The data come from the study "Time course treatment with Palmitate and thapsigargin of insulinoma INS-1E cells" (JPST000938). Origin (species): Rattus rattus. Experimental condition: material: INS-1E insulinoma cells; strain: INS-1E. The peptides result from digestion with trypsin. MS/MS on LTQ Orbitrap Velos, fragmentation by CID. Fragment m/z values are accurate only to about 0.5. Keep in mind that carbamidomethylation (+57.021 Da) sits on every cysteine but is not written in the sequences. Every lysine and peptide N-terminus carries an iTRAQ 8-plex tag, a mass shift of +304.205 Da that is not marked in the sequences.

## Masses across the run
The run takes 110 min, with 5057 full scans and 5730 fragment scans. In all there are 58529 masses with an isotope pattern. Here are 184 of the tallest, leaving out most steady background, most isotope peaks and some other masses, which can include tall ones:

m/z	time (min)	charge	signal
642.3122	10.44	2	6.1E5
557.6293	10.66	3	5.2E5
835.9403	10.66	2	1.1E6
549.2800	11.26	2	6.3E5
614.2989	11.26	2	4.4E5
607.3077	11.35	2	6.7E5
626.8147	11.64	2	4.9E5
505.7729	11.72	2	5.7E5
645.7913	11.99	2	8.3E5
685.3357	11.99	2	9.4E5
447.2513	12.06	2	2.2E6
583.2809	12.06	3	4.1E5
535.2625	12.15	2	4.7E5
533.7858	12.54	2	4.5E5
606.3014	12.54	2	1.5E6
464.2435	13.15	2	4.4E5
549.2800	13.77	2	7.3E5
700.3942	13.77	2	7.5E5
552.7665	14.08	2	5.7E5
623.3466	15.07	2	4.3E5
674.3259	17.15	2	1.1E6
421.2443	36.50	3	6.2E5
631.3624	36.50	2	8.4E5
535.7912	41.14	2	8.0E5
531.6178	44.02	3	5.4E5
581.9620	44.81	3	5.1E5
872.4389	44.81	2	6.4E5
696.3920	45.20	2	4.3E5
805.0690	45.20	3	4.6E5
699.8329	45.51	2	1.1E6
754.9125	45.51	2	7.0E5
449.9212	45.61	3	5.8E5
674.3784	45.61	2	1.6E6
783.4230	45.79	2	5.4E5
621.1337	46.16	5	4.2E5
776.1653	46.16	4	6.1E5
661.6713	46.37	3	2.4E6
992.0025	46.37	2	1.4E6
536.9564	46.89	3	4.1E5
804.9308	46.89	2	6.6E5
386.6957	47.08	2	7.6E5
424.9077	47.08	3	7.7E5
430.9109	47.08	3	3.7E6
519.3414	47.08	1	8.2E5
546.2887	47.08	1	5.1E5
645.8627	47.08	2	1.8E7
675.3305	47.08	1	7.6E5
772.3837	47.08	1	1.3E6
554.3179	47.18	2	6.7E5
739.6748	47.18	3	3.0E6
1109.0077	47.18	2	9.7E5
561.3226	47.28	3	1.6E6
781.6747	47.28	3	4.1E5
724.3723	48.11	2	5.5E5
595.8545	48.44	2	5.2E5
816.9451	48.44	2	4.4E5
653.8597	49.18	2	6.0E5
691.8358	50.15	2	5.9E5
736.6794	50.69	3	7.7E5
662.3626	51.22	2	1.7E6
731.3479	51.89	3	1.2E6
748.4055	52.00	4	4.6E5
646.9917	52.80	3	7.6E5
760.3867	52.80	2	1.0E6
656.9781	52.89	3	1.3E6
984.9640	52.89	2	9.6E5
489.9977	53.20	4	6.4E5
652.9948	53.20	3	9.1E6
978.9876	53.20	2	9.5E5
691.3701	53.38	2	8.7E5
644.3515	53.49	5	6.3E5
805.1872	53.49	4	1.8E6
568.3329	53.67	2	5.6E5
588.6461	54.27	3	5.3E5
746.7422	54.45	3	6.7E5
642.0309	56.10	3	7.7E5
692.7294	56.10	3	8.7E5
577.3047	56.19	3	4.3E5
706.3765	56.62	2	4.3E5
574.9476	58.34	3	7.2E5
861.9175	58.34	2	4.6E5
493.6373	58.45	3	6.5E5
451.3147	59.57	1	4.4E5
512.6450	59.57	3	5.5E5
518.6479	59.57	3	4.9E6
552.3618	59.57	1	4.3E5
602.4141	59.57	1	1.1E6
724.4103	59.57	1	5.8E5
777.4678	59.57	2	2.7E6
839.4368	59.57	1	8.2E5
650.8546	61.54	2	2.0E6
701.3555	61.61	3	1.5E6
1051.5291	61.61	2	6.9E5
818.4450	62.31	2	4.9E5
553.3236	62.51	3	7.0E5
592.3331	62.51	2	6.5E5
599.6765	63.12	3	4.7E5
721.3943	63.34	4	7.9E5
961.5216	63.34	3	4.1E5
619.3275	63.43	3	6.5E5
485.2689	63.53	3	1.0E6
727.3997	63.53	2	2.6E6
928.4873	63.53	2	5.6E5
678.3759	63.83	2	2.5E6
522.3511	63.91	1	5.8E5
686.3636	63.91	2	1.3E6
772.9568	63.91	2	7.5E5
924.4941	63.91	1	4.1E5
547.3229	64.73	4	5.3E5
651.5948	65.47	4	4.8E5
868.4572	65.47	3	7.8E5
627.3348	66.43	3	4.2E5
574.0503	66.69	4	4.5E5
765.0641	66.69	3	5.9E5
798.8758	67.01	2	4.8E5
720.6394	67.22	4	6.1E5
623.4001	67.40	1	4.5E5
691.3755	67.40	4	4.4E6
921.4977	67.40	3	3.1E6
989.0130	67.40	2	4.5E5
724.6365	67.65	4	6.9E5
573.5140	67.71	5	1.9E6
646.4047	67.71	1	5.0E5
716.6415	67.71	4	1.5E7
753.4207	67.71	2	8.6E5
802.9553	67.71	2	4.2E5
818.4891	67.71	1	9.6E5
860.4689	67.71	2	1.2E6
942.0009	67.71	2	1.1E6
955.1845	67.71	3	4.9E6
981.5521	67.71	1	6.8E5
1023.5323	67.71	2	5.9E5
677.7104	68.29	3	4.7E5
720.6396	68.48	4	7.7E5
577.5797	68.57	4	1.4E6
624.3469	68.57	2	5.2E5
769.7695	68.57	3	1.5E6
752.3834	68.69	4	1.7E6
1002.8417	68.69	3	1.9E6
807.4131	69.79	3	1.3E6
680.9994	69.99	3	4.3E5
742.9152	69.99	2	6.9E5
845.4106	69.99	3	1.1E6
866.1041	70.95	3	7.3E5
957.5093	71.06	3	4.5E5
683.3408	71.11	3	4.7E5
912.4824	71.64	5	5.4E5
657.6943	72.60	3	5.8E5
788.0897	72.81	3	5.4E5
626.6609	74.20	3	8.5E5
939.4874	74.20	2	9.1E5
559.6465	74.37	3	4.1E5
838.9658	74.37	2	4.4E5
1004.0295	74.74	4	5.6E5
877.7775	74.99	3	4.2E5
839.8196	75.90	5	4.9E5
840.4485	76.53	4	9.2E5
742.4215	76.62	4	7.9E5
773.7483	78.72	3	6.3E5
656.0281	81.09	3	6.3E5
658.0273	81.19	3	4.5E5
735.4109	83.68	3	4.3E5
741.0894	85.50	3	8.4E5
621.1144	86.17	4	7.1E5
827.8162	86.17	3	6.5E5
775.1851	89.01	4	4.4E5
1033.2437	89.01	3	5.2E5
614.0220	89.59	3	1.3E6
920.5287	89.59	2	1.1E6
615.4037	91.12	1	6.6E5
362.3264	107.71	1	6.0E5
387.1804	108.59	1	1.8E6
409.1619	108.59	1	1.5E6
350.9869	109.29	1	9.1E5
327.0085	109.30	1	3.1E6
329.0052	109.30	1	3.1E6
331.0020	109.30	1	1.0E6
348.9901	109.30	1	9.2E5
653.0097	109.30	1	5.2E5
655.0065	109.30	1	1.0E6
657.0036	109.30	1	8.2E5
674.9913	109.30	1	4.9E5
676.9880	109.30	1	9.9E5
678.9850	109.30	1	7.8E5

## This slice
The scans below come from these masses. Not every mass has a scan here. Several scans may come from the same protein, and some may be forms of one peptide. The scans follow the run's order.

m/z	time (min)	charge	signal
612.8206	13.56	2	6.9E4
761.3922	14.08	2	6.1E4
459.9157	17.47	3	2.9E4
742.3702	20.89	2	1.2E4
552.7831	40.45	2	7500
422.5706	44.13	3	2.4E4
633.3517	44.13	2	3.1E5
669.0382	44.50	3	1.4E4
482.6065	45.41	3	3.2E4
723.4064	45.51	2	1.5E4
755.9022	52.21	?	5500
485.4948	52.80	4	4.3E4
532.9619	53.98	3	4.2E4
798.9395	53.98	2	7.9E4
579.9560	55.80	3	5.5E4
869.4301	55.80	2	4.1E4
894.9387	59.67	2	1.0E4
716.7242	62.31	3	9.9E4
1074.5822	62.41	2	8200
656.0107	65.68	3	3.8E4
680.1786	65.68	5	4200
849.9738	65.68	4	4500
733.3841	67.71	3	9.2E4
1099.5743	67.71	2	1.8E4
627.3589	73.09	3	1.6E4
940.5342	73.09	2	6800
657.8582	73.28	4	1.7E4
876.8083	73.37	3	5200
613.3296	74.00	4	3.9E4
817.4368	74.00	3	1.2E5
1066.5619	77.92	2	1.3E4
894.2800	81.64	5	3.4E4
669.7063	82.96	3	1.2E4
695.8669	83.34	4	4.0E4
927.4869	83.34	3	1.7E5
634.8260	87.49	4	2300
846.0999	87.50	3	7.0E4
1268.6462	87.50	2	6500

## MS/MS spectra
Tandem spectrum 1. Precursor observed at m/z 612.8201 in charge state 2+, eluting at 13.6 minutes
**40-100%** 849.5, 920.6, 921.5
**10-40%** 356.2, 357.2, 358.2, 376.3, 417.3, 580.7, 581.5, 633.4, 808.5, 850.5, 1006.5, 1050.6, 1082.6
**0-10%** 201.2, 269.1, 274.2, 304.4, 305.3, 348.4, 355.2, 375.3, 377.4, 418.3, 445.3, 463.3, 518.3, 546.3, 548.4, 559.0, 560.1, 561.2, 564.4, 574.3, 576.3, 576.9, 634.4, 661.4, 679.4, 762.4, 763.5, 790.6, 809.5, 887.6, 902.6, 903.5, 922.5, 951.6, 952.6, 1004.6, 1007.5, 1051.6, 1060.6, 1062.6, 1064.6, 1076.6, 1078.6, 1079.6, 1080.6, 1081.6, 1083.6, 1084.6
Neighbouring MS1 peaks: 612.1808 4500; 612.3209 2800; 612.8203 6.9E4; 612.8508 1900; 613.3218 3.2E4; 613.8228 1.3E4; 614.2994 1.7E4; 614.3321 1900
Proposed peptide: ASESELER
P(correct): 99%
Alternatives: n/a
Interpreted peaks: 304.4 y2 | 348.4 a1 | 376.3 b1 | 377.4 b1 iso1 | 417.3 y3 | 418.3 y3 iso1 | 445.3 b2-H2O | 463.3 b2 | 546.3 y4 | 564.4 a3 | 574.3 b3-H2O | 633.4 y5 | 634.4 y5 iso1 | 661.4 b4-H2O | 679.4 b4 | 762.4 y6 | 763.5 y6 iso1 | 808.5 b5 | 809.5 b5 iso1 | 849.5 y7 | 850.5 y7 iso1 | 1050.6 b7 | 1051.6 b7 iso1

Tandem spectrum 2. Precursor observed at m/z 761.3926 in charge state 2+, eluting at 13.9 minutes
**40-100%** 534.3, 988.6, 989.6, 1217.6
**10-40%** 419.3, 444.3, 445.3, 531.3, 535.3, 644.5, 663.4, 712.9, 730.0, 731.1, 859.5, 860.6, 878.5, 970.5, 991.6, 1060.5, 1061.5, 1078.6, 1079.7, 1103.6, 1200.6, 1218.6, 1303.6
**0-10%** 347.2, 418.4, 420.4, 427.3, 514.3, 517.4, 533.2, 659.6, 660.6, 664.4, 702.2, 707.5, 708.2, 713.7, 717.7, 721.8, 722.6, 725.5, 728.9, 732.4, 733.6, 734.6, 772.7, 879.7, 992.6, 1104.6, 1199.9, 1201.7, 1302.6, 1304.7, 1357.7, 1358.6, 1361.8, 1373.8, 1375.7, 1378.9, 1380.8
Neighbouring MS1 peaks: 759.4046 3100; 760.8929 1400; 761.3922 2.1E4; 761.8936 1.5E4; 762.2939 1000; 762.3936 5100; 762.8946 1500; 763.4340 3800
Proposed peptide: NDESQLSPATR
P(correct): 99%
Alternatives: n/a
Interpreted peaks: 347.2 y3 | 419.3 b1 | 420.4 b1 iso1 | 427.3 y4-NH3 | 444.3 y4 | 514.3 y5-NH3 | 517.4 b2-NH3 | 531.3 y5 | 534.3 b2 | 535.3 b2 iso1 | 644.5 y6 | 663.4 b3 | 664.4 b3 iso1 | 732.4 b4-H2O | 859.5 y8 | 860.6 y8 iso1 | 878.5 b5 | 879.7 b5 iso1 | 970.5 y9-H2O | 988.6 y9 | 989.6 y9 iso1 | 991.6 b6 | 992.6 b6 iso1 | 1060.5 b7-H2O | 1061.5 b7-H2O iso1 | 1078.6 b7 | 1079.7 b7 iso1 | 1103.6 y10 | 1104.6 y10 iso1

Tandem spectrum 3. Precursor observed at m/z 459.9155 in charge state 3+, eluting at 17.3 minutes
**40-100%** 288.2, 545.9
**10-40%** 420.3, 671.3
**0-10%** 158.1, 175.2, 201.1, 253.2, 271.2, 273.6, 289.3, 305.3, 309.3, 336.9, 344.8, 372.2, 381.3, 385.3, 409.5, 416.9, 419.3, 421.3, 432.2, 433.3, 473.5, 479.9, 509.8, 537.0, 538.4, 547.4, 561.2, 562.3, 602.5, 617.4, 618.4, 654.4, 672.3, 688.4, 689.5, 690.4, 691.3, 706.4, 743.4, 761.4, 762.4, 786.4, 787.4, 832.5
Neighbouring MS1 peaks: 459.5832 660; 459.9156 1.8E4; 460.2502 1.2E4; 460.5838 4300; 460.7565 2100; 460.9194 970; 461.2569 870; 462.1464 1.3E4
Proposed peptide: QLAAEEEQR
P(correct): 99%
Alternatives: n/a
Interpreted peaks: 175.2 y1 | 309.3 b3^2+ | 344.8 b4^2+ | 381.3 y6^2+ | 416.9 y7^2+ | 432.2 y3 | 433.3 b1 | 473.5 y8^2+ | 561.2 y4 | 562.3 y4 iso1 | 617.4 b3 | 618.4 b3 iso1 | 671.3 b4-NH3 | 672.3 b4-NH3 iso1 | 688.4 b4 | 689.5 b4 iso1 | 690.4 y5 | 691.3 y5 iso1 | 761.4 y6 | 762.4 y6 iso1

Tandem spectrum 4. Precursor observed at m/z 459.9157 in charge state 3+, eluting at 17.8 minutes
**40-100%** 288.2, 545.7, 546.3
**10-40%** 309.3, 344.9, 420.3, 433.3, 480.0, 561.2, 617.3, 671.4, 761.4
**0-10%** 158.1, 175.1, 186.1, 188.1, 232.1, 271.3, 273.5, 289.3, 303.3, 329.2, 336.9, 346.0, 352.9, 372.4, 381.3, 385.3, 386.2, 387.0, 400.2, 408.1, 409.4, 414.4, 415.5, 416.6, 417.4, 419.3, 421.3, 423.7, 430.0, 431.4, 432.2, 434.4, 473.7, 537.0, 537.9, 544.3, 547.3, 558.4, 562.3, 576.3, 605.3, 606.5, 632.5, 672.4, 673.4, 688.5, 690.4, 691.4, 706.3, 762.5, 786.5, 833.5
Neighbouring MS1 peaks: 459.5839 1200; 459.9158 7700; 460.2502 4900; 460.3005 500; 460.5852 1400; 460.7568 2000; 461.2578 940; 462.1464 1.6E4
Same precursor as scan 3. Shared peaks include that scan's b3^2+, b4, b4^2+, y1, y4, y5, y6 and y6^2+.
Proposed peptide: QLAAEEEQR
P(correct): 90%
Alternatives: n/a
Interpreted peaks: 158.1 y1-NH3 | 175.1 y1 | 303.3 y2 | 309.3 b3^2+ | 344.9 b4^2+ | 381.3 y6^2+ | 433.3 b1 | 434.4 b1 iso1 | 546.3 b2 | 547.3 b2 iso1 | 561.2 y4 | 562.3 y4 iso1 | 617.3 b3 | 671.4 b4-NH3 | 672.4 b4-NH3 iso1 | 688.5 b4 | 690.4 y5 | 691.4 y5 iso1 | 761.4 y6 | 762.5 y6 iso1

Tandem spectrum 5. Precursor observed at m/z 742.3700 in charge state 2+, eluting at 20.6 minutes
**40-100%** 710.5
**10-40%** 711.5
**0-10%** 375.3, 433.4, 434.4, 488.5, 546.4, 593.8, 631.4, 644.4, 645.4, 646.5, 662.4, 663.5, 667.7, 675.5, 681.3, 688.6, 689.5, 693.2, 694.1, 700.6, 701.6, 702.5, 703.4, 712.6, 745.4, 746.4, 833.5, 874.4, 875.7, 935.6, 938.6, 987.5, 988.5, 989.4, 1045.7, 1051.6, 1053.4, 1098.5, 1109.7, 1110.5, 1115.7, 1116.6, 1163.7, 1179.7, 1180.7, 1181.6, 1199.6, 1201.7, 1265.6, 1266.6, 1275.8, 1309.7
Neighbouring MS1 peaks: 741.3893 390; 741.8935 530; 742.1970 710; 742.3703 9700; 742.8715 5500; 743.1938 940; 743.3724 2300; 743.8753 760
Proposed peptide: QLEM[Oxidation]SAEAER
P(correct): 90%
Alternatives: n/a
Interpreted peaks: 375.3 y3 | 433.4 b1 | 434.4 b1 iso1 | 644.4 y6-H2O | 645.4 y6-NH3 | 646.5 y6-NH3 iso1 | 675.5 b3 | 1051.6 y9 | 1180.7 b8 | 1181.6 b8 iso1

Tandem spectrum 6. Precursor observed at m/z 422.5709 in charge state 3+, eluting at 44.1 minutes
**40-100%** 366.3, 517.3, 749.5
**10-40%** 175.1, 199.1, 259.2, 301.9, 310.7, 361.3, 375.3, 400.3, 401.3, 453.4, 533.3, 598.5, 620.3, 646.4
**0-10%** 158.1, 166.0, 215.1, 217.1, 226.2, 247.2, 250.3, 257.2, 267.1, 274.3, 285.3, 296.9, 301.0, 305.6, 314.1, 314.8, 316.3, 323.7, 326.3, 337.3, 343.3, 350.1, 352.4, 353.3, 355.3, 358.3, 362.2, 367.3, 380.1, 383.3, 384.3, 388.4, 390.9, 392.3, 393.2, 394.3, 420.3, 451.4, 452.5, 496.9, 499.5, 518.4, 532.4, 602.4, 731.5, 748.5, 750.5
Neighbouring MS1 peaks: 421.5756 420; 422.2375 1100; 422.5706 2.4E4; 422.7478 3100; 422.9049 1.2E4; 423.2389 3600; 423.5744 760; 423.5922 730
Proposed peptide: DLSEVGSVR
P(correct): 99%
Alternatives: n/a
Interpreted peaks: 158.1 y1-NH3 | 175.1 y1 | 250.3 y5-H2O^2+ | 257.2 y2-NH3 | 259.2 y5^2+ | 274.3 y2 | 310.7 b3^2+ | 323.7 y6^2+ | 361.3 y3 | 362.2 y3 iso1 | 366.3 b4-H2O^2+ | 375.3 b4^2+ | 392.3 a1 | 400.3 y4-H2O | 420.3 b1 | 453.4 b6^2+ | 517.3 y5 | 518.4 y5 iso1 | 533.3 b2 | 602.4 b3-H2O | 620.3 b3 | 646.4 y6 | 749.5 b4 | 750.5 b4 iso1

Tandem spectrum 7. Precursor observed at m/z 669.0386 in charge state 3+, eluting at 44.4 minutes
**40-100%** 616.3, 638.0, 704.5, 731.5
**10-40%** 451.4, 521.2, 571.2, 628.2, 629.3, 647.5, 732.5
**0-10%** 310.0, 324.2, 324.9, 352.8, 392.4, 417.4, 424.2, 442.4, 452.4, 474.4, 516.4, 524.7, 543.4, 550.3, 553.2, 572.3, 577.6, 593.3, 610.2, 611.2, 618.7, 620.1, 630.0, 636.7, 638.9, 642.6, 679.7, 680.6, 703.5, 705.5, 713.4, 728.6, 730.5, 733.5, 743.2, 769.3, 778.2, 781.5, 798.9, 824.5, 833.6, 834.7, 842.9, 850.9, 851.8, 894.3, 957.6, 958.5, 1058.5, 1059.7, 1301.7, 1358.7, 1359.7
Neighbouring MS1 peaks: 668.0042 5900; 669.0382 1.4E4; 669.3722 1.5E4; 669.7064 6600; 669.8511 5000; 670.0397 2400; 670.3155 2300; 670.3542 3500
Proposed peptide: SEPIPETNEGPVK
P(correct): 99%
Alternatives: n/a
Interpreted peaks: 352.8 y4^2+ | 392.4 b1 | 451.4 y1 | 452.4 y1 iso1 | 474.4 y6^2+ | 521.2 b2 | 629.3 y9-H2O^2+ or y9-NH3^2+ | 638.0 y9^2+ | 647.5 y3 | 703.5 a4 | 704.5 y4 | 705.5 y4 iso1 | 728.6 b11^2+ | 731.5 b4 | 732.5 b4 iso1 | 743.2 y11^2+ | 833.6 y5 | 834.7 y5 iso1 | 957.6 b6 | 958.5 b6 iso1 | 1058.5 b7 | 1301.7 b9 | 1358.7 b10

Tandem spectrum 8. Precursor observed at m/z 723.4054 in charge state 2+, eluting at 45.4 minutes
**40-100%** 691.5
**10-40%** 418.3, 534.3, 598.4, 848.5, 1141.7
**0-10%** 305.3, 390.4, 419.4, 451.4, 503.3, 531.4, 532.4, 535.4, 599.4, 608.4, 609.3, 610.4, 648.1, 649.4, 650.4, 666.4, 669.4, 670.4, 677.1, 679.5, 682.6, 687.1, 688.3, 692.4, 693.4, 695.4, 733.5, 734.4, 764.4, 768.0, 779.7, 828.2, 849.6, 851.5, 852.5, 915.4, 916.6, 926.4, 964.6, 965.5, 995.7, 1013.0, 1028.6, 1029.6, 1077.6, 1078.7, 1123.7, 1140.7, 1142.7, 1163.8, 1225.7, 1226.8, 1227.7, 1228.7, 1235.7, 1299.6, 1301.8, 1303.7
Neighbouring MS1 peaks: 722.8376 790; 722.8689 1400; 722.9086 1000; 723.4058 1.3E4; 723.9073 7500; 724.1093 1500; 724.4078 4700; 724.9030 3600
Proposed peptide: LLSDDM[Oxidation]K
P(correct): 98%
Alternatives: n/a
Interpreted peaks: 390.4 a1 | 418.3 b1 | 419.4 b1 iso1 | 451.4 y1 | 531.4 b2 | 532.4 b2 iso1 | 598.4 y2 | 599.4 y2 iso1 | 695.4 y3-H2O | 733.5 b4 | 734.4 b4 iso1 | 848.5 b5 | 849.6 b5 iso1 | 915.4 y5 | 916.6 y5 iso1 | 995.7 b6 | 1028.6 y6 | 1029.6 y6 iso1

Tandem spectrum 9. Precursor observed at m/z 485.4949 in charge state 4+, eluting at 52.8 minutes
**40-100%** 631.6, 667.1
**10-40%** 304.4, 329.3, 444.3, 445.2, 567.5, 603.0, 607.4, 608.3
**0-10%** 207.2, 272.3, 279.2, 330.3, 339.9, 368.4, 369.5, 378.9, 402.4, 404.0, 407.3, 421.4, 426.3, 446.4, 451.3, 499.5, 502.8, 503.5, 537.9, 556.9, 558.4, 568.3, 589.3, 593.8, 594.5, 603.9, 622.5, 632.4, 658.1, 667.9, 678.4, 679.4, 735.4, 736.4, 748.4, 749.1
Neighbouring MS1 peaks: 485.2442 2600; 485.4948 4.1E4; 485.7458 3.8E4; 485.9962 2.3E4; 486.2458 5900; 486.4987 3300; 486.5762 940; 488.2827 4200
Proposed peptide: IFRD[Dehydrated]GEEAGAYDGPR
P(correct): 50%
Alternatives: IFRDGE[Dehydrated]EAGAYDGPR 30%
The site of the modification is ambiguous.
Interpreted peaks under the best match: 272.3 y2 | 304.4 y5^2+ | 329.3 y3 | 339.9 y6^2+ | 368.4 y7^2+ | 404.0 y8^2+ | 444.3 y4 | 445.2 y4 iso1 | 558.4 b7-H2O^2+ | 567.5 b7^2+ | 589.3 y5-H2O | 603.0 b8^2+ | 607.4 y5 | 608.3 y5 iso1 | 631.6 b9^2+ | 667.1 b10^2+ | 678.4 y6 | 679.4 y6 iso1 | 735.4 y7 | 736.4 y7 iso1

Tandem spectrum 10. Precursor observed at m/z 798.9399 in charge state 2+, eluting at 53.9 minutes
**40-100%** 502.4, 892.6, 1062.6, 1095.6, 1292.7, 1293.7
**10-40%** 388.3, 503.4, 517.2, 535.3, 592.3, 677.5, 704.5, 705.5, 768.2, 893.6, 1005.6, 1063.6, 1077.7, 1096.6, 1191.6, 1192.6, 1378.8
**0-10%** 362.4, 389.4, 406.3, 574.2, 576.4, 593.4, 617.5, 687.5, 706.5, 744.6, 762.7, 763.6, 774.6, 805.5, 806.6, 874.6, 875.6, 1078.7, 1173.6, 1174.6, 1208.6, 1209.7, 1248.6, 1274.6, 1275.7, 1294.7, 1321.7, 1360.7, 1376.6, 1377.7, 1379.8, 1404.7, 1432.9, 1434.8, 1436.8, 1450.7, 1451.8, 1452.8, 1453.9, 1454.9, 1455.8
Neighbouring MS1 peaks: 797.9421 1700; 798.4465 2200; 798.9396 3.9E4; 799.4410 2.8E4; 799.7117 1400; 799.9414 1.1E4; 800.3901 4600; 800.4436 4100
Proposed peptide: TEGISTSDIITR
P(correct): 99%
Alternatives: n/a
Interpreted peaks: 406.3 b1 | 502.4 y4 | 517.2 b2-H2O | 535.3 b2 | 592.3 b3 | 593.4 b3 iso1 | 617.5 y5 | 677.5 a4 | 704.5 y6 | 705.5 b4 | 706.5 b4 iso1 | 774.6 b5-H2O | 805.5 y7 | 874.6 y8-H2O | 875.6 b6-H2O | 892.6 y8 | 893.6 b6 | 1005.6 y9 | 1062.6 y10 | 1063.6 y10 iso1 | 1077.7 b8-H2O | 1078.7 b8-H2O iso1 | 1095.6 b8 | 1096.6 b8 iso1 | 1173.6 y11-H2O | 1191.6 y11 | 1192.6 y11 iso1 | 1208.6 b9 | 1209.7 b9 iso1 | 1321.7 b10 | 1404.7 b11-H2O

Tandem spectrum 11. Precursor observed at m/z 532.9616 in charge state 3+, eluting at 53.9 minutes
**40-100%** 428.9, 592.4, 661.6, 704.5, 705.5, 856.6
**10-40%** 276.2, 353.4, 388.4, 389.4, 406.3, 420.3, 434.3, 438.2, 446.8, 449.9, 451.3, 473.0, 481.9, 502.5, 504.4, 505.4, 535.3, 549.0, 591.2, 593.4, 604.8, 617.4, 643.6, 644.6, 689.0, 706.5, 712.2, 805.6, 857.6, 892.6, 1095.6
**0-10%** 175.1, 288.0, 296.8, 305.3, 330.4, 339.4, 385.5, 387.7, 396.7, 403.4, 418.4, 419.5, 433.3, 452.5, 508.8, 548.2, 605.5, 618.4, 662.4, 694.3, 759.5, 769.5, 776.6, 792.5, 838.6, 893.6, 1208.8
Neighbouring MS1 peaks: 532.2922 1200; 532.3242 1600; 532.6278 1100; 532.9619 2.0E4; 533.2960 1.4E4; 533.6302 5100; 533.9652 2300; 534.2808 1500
The same neutral mass as scan 10, in a different charge state and at about the same time. Shared peaks include that scan's b4, b8, b9, y4, y5, y6, y7 and y8.
Proposed peptide: TEGISTSDIITR
P(correct): 99%
Alternatives: n/a
Interpreted peaks: 175.1 y1 | 276.2 y2 | 296.8 b3^2+ | 389.4 y3 | 403.4 y7^2+ | 406.3 b1 | 446.8 y8^2+ | 481.9 b7-H2O^2+ | 502.5 y4 | 535.3 b2 | 548.2 b8^2+ | 592.4 b3 | 593.4 b3 iso1 | 604.8 b9^2+ | 617.4 y5 | 618.4 y5 iso1 | 661.6 b10^2+ | 704.5 y6 | 705.5 b4 | 706.5 b4 iso1 | 712.2 b11^2+ | 792.5 b5 | 805.6 y7 | 892.6 y8 | 1095.6 b8 | 1208.8 b9

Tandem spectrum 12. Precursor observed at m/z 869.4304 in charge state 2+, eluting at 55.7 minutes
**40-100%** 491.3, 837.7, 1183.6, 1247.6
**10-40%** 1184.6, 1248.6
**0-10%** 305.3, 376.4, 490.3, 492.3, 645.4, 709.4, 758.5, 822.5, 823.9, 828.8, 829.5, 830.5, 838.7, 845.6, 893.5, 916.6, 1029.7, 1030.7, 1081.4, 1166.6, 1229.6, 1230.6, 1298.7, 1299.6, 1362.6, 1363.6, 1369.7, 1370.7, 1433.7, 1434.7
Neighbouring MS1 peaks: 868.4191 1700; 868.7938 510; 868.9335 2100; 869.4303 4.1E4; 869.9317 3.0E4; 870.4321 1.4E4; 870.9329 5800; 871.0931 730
Proposed peptide: ADPQEAINCLM[Oxidation]R
P(correct): 90%
Alternatives: n/a
Interpreted peaks: 376.4 b1 | 491.3 b2 | 492.3 b2 iso1 | 709.4 y5 | 893.5 y7 | 1029.7 b7 | 1030.7 b7 iso1 | 1229.6 y10-H2O | 1247.6 y10 | 1248.6 y10 iso1 | 1362.6 y11 | 1363.6 y11 iso1

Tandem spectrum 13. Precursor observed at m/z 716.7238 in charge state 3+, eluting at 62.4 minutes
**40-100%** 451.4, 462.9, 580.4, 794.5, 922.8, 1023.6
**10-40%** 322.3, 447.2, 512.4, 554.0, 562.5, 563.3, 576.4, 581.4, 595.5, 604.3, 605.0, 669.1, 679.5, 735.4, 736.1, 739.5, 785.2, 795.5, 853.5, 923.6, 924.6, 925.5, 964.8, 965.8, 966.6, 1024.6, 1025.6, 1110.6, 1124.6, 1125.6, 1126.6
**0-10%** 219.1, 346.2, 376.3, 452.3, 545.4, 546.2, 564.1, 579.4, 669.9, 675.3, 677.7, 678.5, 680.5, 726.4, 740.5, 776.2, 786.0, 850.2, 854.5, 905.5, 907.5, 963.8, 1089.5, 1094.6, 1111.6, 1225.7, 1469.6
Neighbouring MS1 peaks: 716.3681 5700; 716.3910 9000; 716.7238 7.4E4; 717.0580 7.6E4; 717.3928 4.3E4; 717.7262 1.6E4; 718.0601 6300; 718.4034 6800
Proposed peptide: ASLYNAVTTEDVEK
P(correct): 99%
Alternatives: n/a
Interpreted peaks: 376.3 b1 | 451.4 y1 | 452.3 y1 iso1 | 512.4 b7^2+ | 554.0 b8-H2O^2+ | 576.4 b3 | 580.4 y2 | 581.4 y2 iso1 | 669.1 b10-H2O^2+ | 679.5 y3 | 680.5 y3 iso1 | 726.4 b11-H2O^2+ | 735.4 b11^2+ | 739.5 b4 | 740.5 b4 iso1 | 785.2 b12^2+ | 794.5 y4 | 795.5 y4 iso1 | 853.5 b5 | 854.5 b5 iso1 | 905.5 y5-H2O | 907.5 b6-NH3 | 923.6 y5 | 924.6 b6 | 925.5 b6 iso1 | 1023.6 b7 | 1024.6 y6 | 1025.6 y6 iso1 | 1124.6 b8 | 1125.6 y7 | 1126.6 y7 iso1 | 1225.7 b9

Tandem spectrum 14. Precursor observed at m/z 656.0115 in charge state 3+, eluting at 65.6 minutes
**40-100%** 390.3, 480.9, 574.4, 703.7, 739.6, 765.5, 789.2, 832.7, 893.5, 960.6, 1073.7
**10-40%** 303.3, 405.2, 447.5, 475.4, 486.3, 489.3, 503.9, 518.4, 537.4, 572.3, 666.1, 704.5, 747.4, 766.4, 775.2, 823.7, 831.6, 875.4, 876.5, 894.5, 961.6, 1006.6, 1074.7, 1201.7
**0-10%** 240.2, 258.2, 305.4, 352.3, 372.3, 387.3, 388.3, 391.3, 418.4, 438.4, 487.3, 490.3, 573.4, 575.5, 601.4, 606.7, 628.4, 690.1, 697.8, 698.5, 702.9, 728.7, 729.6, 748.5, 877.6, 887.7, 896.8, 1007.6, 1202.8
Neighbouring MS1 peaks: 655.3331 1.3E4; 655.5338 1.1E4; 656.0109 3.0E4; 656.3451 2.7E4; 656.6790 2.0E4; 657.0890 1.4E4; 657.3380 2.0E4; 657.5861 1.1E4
Proposed peptide: GIVEQEIQEM[Oxidation]VSQR
P(correct): 99%
Alternatives: n/a
Interpreted peaks: 303.3 y2 | 352.3 b4^2+ | 372.3 y3-H2O | 390.3 y3 | 391.3 y3 iso1 | 438.4 y7-H2O^2+ | 447.5 a2 or y7^2+ | 475.4 b2 | 480.9 b6^2+ | 489.3 y4 | 490.3 y4 iso1 | 503.9 y8^2+ | 537.4 b7^2+ | 574.4 b3 | 575.5 b3 iso1 | 601.4 b8^2+ | 666.1 b9^2+ | 703.7 b4 | 704.5 b4 iso1 | 739.6 b10^2+ | 747.4 y6-H2O | 765.5 y6 | 766.4 y6 iso1 | 789.2 b11^2+ | 823.7 b12-H2O^2+ | 831.6 b5 | 832.7 b12^2+ | 876.5 y7-NH3 | 877.6 y7-NH3 iso1 | 887.7 b13-H2O^2+ | 893.5 y7 | 894.5 y7 iso1 | 896.8 b13^2+ | 960.6 b6 | 961.6 b6 iso1 | 1006.6 y8 | 1007.6 y8 iso1 | 1073.7 b7 | 1074.7 b7 iso1 | 1201.7 b8 | 1202.8 b8 iso1

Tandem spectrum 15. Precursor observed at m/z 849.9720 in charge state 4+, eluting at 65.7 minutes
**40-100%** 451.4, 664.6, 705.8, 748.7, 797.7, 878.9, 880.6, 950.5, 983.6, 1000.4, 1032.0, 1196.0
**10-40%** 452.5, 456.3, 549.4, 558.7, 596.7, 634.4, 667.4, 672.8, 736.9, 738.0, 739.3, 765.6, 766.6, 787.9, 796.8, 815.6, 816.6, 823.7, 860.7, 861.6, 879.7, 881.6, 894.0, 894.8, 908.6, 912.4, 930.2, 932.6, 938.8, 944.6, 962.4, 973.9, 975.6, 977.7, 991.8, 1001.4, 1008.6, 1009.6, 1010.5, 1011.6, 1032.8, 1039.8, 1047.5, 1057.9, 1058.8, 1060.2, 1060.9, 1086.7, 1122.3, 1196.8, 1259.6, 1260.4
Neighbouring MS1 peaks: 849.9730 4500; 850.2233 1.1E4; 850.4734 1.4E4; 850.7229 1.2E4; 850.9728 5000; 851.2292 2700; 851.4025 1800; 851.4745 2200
Proposed peptide: LGIQTDDKGHILVDEFQNTNVK
P(correct): 90%
Alternatives: n/a
Interpreted peaks: 451.4 y1 | 452.5 y1 iso1 | 596.7 b11^3+ | 664.6 y3 | 667.4 b13^3+ | 705.8 b14^3+ | 748.7 b15^3+ | 765.6 y4 | 766.6 y4 iso1 | 894.0 b11^2+ | 932.6 b6 | 1000.4 b13^2+ | 1047.5 b7 | 1057.9 b14^2+ | 1122.3 b15^2+ | 1196.0 b16^2+

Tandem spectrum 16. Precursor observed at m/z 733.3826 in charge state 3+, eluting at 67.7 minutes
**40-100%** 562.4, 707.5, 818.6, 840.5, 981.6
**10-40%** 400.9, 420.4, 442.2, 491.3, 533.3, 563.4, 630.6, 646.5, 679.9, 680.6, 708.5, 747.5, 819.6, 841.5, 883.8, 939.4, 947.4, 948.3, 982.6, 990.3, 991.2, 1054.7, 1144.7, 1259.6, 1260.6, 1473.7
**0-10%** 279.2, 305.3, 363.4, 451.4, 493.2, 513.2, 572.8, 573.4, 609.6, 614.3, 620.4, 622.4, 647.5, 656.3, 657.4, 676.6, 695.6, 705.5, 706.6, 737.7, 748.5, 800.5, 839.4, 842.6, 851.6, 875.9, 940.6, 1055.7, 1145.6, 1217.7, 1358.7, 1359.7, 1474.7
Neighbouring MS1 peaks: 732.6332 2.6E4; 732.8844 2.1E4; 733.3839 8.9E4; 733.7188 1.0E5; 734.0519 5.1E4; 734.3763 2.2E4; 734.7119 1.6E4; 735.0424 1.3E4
Proposed peptide: DLLTAYYDVDYE[Dehydrated]K
P(correct): 90%
Alternatives: n/a
Interpreted peaks: 363.4 y3^2+ | 420.4 b1 | 451.4 y1 | 491.3 b6^2+ | 533.3 b2 | 562.4 y2 | 563.4 y2 iso1 | 572.8 b7^2+ | 609.6 y7^2+ | 630.6 b8^2+ | 646.5 b3 | 647.5 b3 iso1 | 679.9 b9^2+ | 707.5 y3-H2O | 737.7 b10^2+ | 747.5 b4 | 748.5 b4 iso1 | 818.6 b5 | 819.6 b5 iso1 | 840.5 y4 | 841.5 y4 iso1 | 939.4 y5 | 940.6 y5 iso1 | 981.6 b6 | 982.6 b6 iso1 | 1054.7 y6 | 1055.7 y6 iso1 | 1144.7 b7 | 1145.6 b7 iso1 | 1217.7 y7 | 1259.6 b8 | 1260.6 b8 iso1 | 1358.7 b9 | 1359.7 b9 iso1 | 1473.7 b10 | 1474.7 b10 iso1

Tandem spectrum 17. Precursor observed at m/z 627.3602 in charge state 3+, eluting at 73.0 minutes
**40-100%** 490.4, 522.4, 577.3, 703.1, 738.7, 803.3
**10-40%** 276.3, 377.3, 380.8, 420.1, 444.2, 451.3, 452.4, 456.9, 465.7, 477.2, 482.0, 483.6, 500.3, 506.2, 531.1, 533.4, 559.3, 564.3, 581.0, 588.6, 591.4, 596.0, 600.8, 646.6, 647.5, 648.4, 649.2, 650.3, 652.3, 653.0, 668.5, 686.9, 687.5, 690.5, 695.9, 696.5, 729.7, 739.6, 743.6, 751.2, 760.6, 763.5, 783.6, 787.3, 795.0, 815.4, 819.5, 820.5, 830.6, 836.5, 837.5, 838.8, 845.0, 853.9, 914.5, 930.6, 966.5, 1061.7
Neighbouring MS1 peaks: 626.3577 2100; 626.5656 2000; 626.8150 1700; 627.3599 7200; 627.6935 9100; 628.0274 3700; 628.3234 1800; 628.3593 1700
Proposed peptide: DVQLSTIELSITTR
P(correct): 99%
Alternatives: n/a
Interpreted peaks: 276.3 y2 | 377.3 y3 | 490.4 y4 | 522.4 b7-H2O^2+ | 577.3 y5 | 596.0 b8^2+ | 647.5 b3 | 690.5 y6 | 695.9 b10^2+ | 743.6 b11-H2O^2+ | 760.6 b4 | 803.3 b12^2+ | 819.5 y7 | 820.5 y7 iso1 | 930.6 b6-H2O | 1061.7 b7

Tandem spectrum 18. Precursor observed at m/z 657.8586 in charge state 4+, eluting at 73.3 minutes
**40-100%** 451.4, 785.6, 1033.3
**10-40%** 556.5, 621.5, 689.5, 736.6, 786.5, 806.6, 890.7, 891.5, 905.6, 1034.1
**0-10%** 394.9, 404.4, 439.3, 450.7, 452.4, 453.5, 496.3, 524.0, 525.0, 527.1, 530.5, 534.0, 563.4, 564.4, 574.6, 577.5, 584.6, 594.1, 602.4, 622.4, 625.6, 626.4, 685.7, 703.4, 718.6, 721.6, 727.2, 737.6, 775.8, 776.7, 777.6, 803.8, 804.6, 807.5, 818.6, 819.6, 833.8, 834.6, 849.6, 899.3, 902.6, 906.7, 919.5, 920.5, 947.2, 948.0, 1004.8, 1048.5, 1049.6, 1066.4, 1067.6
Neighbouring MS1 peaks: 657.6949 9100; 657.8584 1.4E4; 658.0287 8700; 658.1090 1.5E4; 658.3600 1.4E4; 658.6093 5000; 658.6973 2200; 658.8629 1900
Proposed peptide: AEM[Oxidation]EEVERFQPLLDGLK
P(correct): 99%
Alternatives: n/a
Interpreted peaks: 451.4 y1 | 452.4 y1 iso1 | 564.4 y2 | 621.5 y3 | 622.4 y3 iso1 | 736.6 y4 | 737.6 y4 iso1 | 785.6 b10^2+ | 849.6 y5 | 890.7 b12^2+ | 947.2 b13^2+ | 1033.3 b15^2+

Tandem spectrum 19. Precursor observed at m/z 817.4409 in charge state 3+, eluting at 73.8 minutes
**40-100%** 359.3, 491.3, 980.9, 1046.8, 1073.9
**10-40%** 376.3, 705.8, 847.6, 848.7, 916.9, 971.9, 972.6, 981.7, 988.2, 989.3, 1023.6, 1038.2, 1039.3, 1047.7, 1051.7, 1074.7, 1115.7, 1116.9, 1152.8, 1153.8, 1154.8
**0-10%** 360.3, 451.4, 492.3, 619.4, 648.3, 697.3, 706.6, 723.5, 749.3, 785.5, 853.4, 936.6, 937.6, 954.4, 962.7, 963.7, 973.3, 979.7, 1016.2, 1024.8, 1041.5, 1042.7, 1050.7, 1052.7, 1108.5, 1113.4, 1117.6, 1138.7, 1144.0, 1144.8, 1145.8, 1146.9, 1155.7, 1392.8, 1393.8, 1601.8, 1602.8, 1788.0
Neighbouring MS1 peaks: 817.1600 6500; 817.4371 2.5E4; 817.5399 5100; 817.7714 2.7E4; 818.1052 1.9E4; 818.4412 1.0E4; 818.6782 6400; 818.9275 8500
Proposed peptide: ADQSFTSPPPRDFLLDIAR
P(correct): 90%
Alternatives: n/a
Interpreted peaks: 359.3 y3 | 360.3 y3 iso1 | 376.3 b1 | 491.3 b2 | 492.3 b2 iso1 | 619.4 b3 | 705.8 y12^2+ | 749.3 y13^2+ | 847.6 y7 | 848.7 y7 iso1 | 853.4 b5 | 916.9 y16^2+ | 936.6 b6-H2O | 937.6 b6-NH3 | 954.4 b6 | 962.7 y8 | 963.7 y8 iso1 | 980.9 y17^2+ | 1023.6 b7-H2O | 1024.8 b7-H2O iso1 | 1038.2 y18^2+ | 1041.5 b7 | 1042.7 b7 iso1 | 1046.8 b16^2+ | 1392.8 y12-NH3 | 1393.8 y12-NH3 iso1

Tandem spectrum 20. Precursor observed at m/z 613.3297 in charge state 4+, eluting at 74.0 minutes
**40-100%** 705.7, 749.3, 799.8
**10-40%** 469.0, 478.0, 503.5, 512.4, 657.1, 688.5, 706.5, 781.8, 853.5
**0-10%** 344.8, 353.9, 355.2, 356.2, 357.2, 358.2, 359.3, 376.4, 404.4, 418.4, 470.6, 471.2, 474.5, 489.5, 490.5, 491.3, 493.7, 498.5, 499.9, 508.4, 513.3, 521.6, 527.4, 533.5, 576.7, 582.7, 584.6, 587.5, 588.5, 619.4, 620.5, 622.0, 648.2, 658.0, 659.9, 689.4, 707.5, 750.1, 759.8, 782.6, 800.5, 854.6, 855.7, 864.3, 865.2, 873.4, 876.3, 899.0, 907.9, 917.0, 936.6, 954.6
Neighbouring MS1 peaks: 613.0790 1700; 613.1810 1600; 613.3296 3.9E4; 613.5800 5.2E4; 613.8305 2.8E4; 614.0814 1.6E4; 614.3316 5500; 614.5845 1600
The same neutral mass as scan 19, in a different charge state and at about the same time. Recurring here: that scan's b1, b2, b3, b5, b6, y12^2+ and y13^2+.
Proposed peptide: ADQSFTSPPPRDFLLDIAR
P(correct): 99%
Alternatives: n/a
Interpreted peaks: 376.4 b1 | 478.0 b6^2+ | 491.3 b2 | 587.5 y5 | 588.5 y5 iso1 | 619.4 b3 | 620.5 b3 iso1 | 657.1 y11^2+ | 688.5 b4-H2O | 705.7 y12^2+ | 749.3 y13^2+ | 799.8 y14^2+ | 853.5 b5 | 854.6 b5 iso1 | 954.6 b6

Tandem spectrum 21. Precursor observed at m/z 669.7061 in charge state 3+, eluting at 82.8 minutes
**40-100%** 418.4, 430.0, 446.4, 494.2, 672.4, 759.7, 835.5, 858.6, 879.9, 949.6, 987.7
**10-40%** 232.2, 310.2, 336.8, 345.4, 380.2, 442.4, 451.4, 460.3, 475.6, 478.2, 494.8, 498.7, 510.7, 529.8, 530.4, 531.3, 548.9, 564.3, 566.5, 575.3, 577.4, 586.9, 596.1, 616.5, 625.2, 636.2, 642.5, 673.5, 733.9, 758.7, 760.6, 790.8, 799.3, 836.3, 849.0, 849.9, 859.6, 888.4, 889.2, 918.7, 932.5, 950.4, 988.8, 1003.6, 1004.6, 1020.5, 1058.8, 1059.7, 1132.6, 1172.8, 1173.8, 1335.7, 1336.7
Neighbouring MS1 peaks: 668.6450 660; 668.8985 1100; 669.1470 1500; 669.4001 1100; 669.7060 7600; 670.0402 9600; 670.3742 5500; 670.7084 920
Proposed peptide: IIEVVEANYPETLGR
P(correct): 99%
Alternatives: n/a
Interpreted peaks: 232.2 y2 | 336.8 y6^2+ | 345.4 y3 | 418.4 b1 or y7^2+ | 430.0 b5^2+ | 446.4 y4 | 475.6 y8^2+ | 510.7 y9^2+ | 529.8 b7^2+ | 531.3 b2 | 566.5 y10-H2O^2+ | 575.3 y10^2+ or y5 | 586.9 b8^2+ | 625.2 y11^2+ | 642.5 b3-H2O | 672.4 y6 | 673.5 y6 iso1 | 759.7 b4 | 760.6 b4 iso1 | 835.5 y7 | 836.3 y7 iso1 | 858.6 b5 | 859.6 b5 iso1 | 949.6 y8 | 950.4 y8 iso1 | 987.7 b6 | 988.8 b6 iso1 | 1020.5 y9 | 1058.8 b7 | 1132.6 y10-NH3 | 1172.8 b8 | 1173.8 b8 iso1 | 1335.7 b9 | 1336.7 b9 iso1

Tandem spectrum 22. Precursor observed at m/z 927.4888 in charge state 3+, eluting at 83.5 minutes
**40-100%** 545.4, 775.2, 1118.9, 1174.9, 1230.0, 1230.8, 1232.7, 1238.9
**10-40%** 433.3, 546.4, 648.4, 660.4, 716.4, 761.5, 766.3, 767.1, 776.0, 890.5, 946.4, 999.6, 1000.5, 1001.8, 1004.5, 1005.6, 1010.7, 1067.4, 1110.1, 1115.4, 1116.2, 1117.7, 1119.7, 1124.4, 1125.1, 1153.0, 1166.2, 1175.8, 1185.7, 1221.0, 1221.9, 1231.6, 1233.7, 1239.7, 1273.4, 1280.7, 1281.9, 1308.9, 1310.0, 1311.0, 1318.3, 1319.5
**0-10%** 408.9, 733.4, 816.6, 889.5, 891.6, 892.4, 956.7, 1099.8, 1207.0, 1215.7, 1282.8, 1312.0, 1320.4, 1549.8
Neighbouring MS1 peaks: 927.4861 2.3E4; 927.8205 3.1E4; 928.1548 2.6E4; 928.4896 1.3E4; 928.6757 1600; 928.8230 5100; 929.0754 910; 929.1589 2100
Proposed peptide: QTNLENLDQAFSVAERDLGVTR
P(correct): 99%
Alternatives: n/a
Interpreted peaks: 408.9 y7^2+ | 433.3 b1 | 545.4 y5 | 546.4 y5 iso1 | 648.4 b3 | 660.4 y6 | 733.4 a4 | 761.5 b4 | 775.2 y14^2+ | 816.6 y7 | 890.5 b5 | 891.6 b5 iso1 | 946.4 y17^2+ | 1004.5 b6 | 1005.6 b6 iso1 | 1010.7 y18^2+ | 1067.4 y19^2+ | 1099.8 b7-H2O | 1117.7 b7 | 1118.9 b17^2+ | 1124.4 y20^2+ | 1174.9 y21^2+ | 1215.7 b8-NH3 | 1232.7 b8 | 1233.7 b8 iso1

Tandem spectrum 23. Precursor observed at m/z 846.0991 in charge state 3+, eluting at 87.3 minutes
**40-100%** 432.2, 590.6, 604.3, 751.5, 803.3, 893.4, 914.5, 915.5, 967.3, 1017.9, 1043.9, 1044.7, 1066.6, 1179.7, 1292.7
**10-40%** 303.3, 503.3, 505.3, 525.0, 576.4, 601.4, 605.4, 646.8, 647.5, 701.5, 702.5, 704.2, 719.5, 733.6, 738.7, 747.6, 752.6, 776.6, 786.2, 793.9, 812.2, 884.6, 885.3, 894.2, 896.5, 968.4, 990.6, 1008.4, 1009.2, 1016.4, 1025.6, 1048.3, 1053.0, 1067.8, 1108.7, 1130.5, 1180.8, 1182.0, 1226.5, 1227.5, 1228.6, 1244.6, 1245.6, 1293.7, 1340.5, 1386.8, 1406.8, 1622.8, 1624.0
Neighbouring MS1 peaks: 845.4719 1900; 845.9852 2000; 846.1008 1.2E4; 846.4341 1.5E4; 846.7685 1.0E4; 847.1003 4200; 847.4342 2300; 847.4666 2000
Proposed peptide: TVTIW[Dioxidation]EIINSEYFTAEQR
P(correct): 90%
Alternatives: n/a
Interpreted peaks: 303.3 y2 | 432.2 y3 | 503.3 y4 | 505.3 b2 | 604.3 y5 | 605.4 y5 iso1 | 701.5 b4-H2O | 702.5 b4-H2O iso1 | 704.2 b9^2+ | 719.5 b4 | 738.7 b10-H2O^2+ | 747.6 b10^2+ | 751.5 y6 | 752.6 y6 iso1 | 812.2 b11^2+ | 884.6 b12-H2O^2+ | 893.4 b12^2+ | 896.5 y7-H2O | 914.5 y7 | 915.5 y7 iso1 | 967.3 b13^2+ | 1016.4 y16^2+ | 1017.9 b14^2+ | 1025.6 y8-H2O | 1053.0 b15^2+ | 1066.6 b6 | 1067.8 b6 iso1 | 1108.7 b16-H2O^2+ | 1130.5 y9 | 1179.7 b7 | 1180.8 b7 iso1 | 1244.6 y10 | 1245.6 y10 iso1 | 1292.7 b8 | 1293.7 b8 iso1 | 1406.8 b9 | 1622.8 b11 | 1624.0 b11 iso1

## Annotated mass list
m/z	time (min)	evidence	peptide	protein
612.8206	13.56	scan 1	ASESELER	Plec
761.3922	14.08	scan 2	NDESQLSPATR	Plec
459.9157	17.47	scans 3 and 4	QLAAEEEQR	Plec
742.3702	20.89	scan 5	QLEM[Oxidation]SAEAER	Plec
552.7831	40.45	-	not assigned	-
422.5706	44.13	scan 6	DLSEVGSVR	Plec
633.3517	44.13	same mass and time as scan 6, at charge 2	DLSEVGSVR	Plec
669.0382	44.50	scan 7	SEPIPETNEGPVK	Pdia3
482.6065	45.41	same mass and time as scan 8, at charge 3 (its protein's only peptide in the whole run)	LLSDDM[Oxidation]K	Acsl6 (rests on one peptide)
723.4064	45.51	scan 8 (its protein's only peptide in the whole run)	LLSDDM[Oxidation]K	Acsl6 (rests on one peptide)
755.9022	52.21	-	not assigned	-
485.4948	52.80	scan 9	IFRD[Dehydrated]GEEAGAYDGPR (uncertain)	Pdia3, if the peptide is right
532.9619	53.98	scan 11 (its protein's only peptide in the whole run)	TEGISTSDIITR	Pcyt1a (or a close relative) (rests on one peptide)
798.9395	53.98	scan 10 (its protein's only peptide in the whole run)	TEGISTSDIITR	Pcyt1a (or a close relative) (rests on one peptide)
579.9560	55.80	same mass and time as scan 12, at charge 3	ADPQEAINCLM[Oxidation]R	Napa
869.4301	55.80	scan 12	ADPQEAINCLM[Oxidation]R	Napa
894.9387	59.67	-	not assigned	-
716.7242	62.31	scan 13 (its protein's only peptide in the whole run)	ASLYNAVTTEDVEK	Psat1 (rests on one peptide)
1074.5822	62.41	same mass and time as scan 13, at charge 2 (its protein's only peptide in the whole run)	ASLYNAVTTEDVEK	Psat1 (rests on one peptide)
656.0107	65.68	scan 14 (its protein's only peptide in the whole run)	GIVEQEIQEM[Oxidation]VSQR	Htt (rests on one peptide)
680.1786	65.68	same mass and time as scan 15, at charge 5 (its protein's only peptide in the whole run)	LGIQTDDKGHILVDEFQNTNVK	Gsr (rests on one peptide)
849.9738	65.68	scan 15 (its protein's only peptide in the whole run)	LGIQTDDKGHILVDEFQNTNVK	Gsr (rests on one peptide)
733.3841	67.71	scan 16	DLLTAYYDVDYE[Dehydrated]K	Pdia3
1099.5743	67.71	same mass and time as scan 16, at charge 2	DLLTAYYDVDYE[Dehydrated]K	Pdia3
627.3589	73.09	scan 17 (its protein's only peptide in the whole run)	DVQLSTIELSITTR	Agk (rests on one peptide)
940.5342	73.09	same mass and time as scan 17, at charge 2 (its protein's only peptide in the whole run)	DVQLSTIELSITTR	Agk (rests on one peptide)
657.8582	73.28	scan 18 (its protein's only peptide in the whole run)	AEM[Oxidation]EEVERFQPLLDGLK	Diaph1 (rests on one peptide)
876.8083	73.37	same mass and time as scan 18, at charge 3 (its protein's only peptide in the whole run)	AEM[Oxidation]EEVERFQPLLDGLK	Diaph1 (rests on one peptide)
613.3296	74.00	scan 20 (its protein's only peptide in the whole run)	ADQSFTSPPPRDFLLDIAR	Taf9b (or a close relative) (rests on one peptide)
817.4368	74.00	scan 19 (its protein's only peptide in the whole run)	ADQSFTSPPPRDFLLDIAR	Taf9b (or a close relative) (rests on one peptide)
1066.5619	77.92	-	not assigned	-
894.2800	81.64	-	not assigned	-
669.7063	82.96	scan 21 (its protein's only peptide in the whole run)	IIEVVEANYPETLGR	Sec14l1 (rests on one peptide)
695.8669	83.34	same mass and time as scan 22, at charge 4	QTNLENLDQAFSVAERDLGVTR	Plec
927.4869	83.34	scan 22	QTNLENLDQAFSVAERDLGVTR	Plec
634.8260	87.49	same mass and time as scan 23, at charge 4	TVTIW[Dioxidation]EIINSEYFTAEQR	Plec
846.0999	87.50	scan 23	TVTIW[Dioxidation]EIINSEYFTAEQR	Plec
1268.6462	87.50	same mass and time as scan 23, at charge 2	TVTIW[Dioxidation]EIINSEYFTAEQR	Plec

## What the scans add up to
- Scans 1, 2, 3, 4, 5, 6, 22 and 23: 7 peptides of Plectin (Plec, P30427, Rattus norvegicus). These scans cover residues 356-377, 717-727, 2041-2048, 2114-2122, 2515-2524, 3061-3078 and 3480-3488 of its 4687 residues.
- Scans 7 and 16: 2 peptides of Protein disulfide-isomerase A3 (Pdia3, P11598, Rattus norvegicus). These scans cover residues 259-271 and 367-379 of its 505 residues. Scan 9 may belong here too.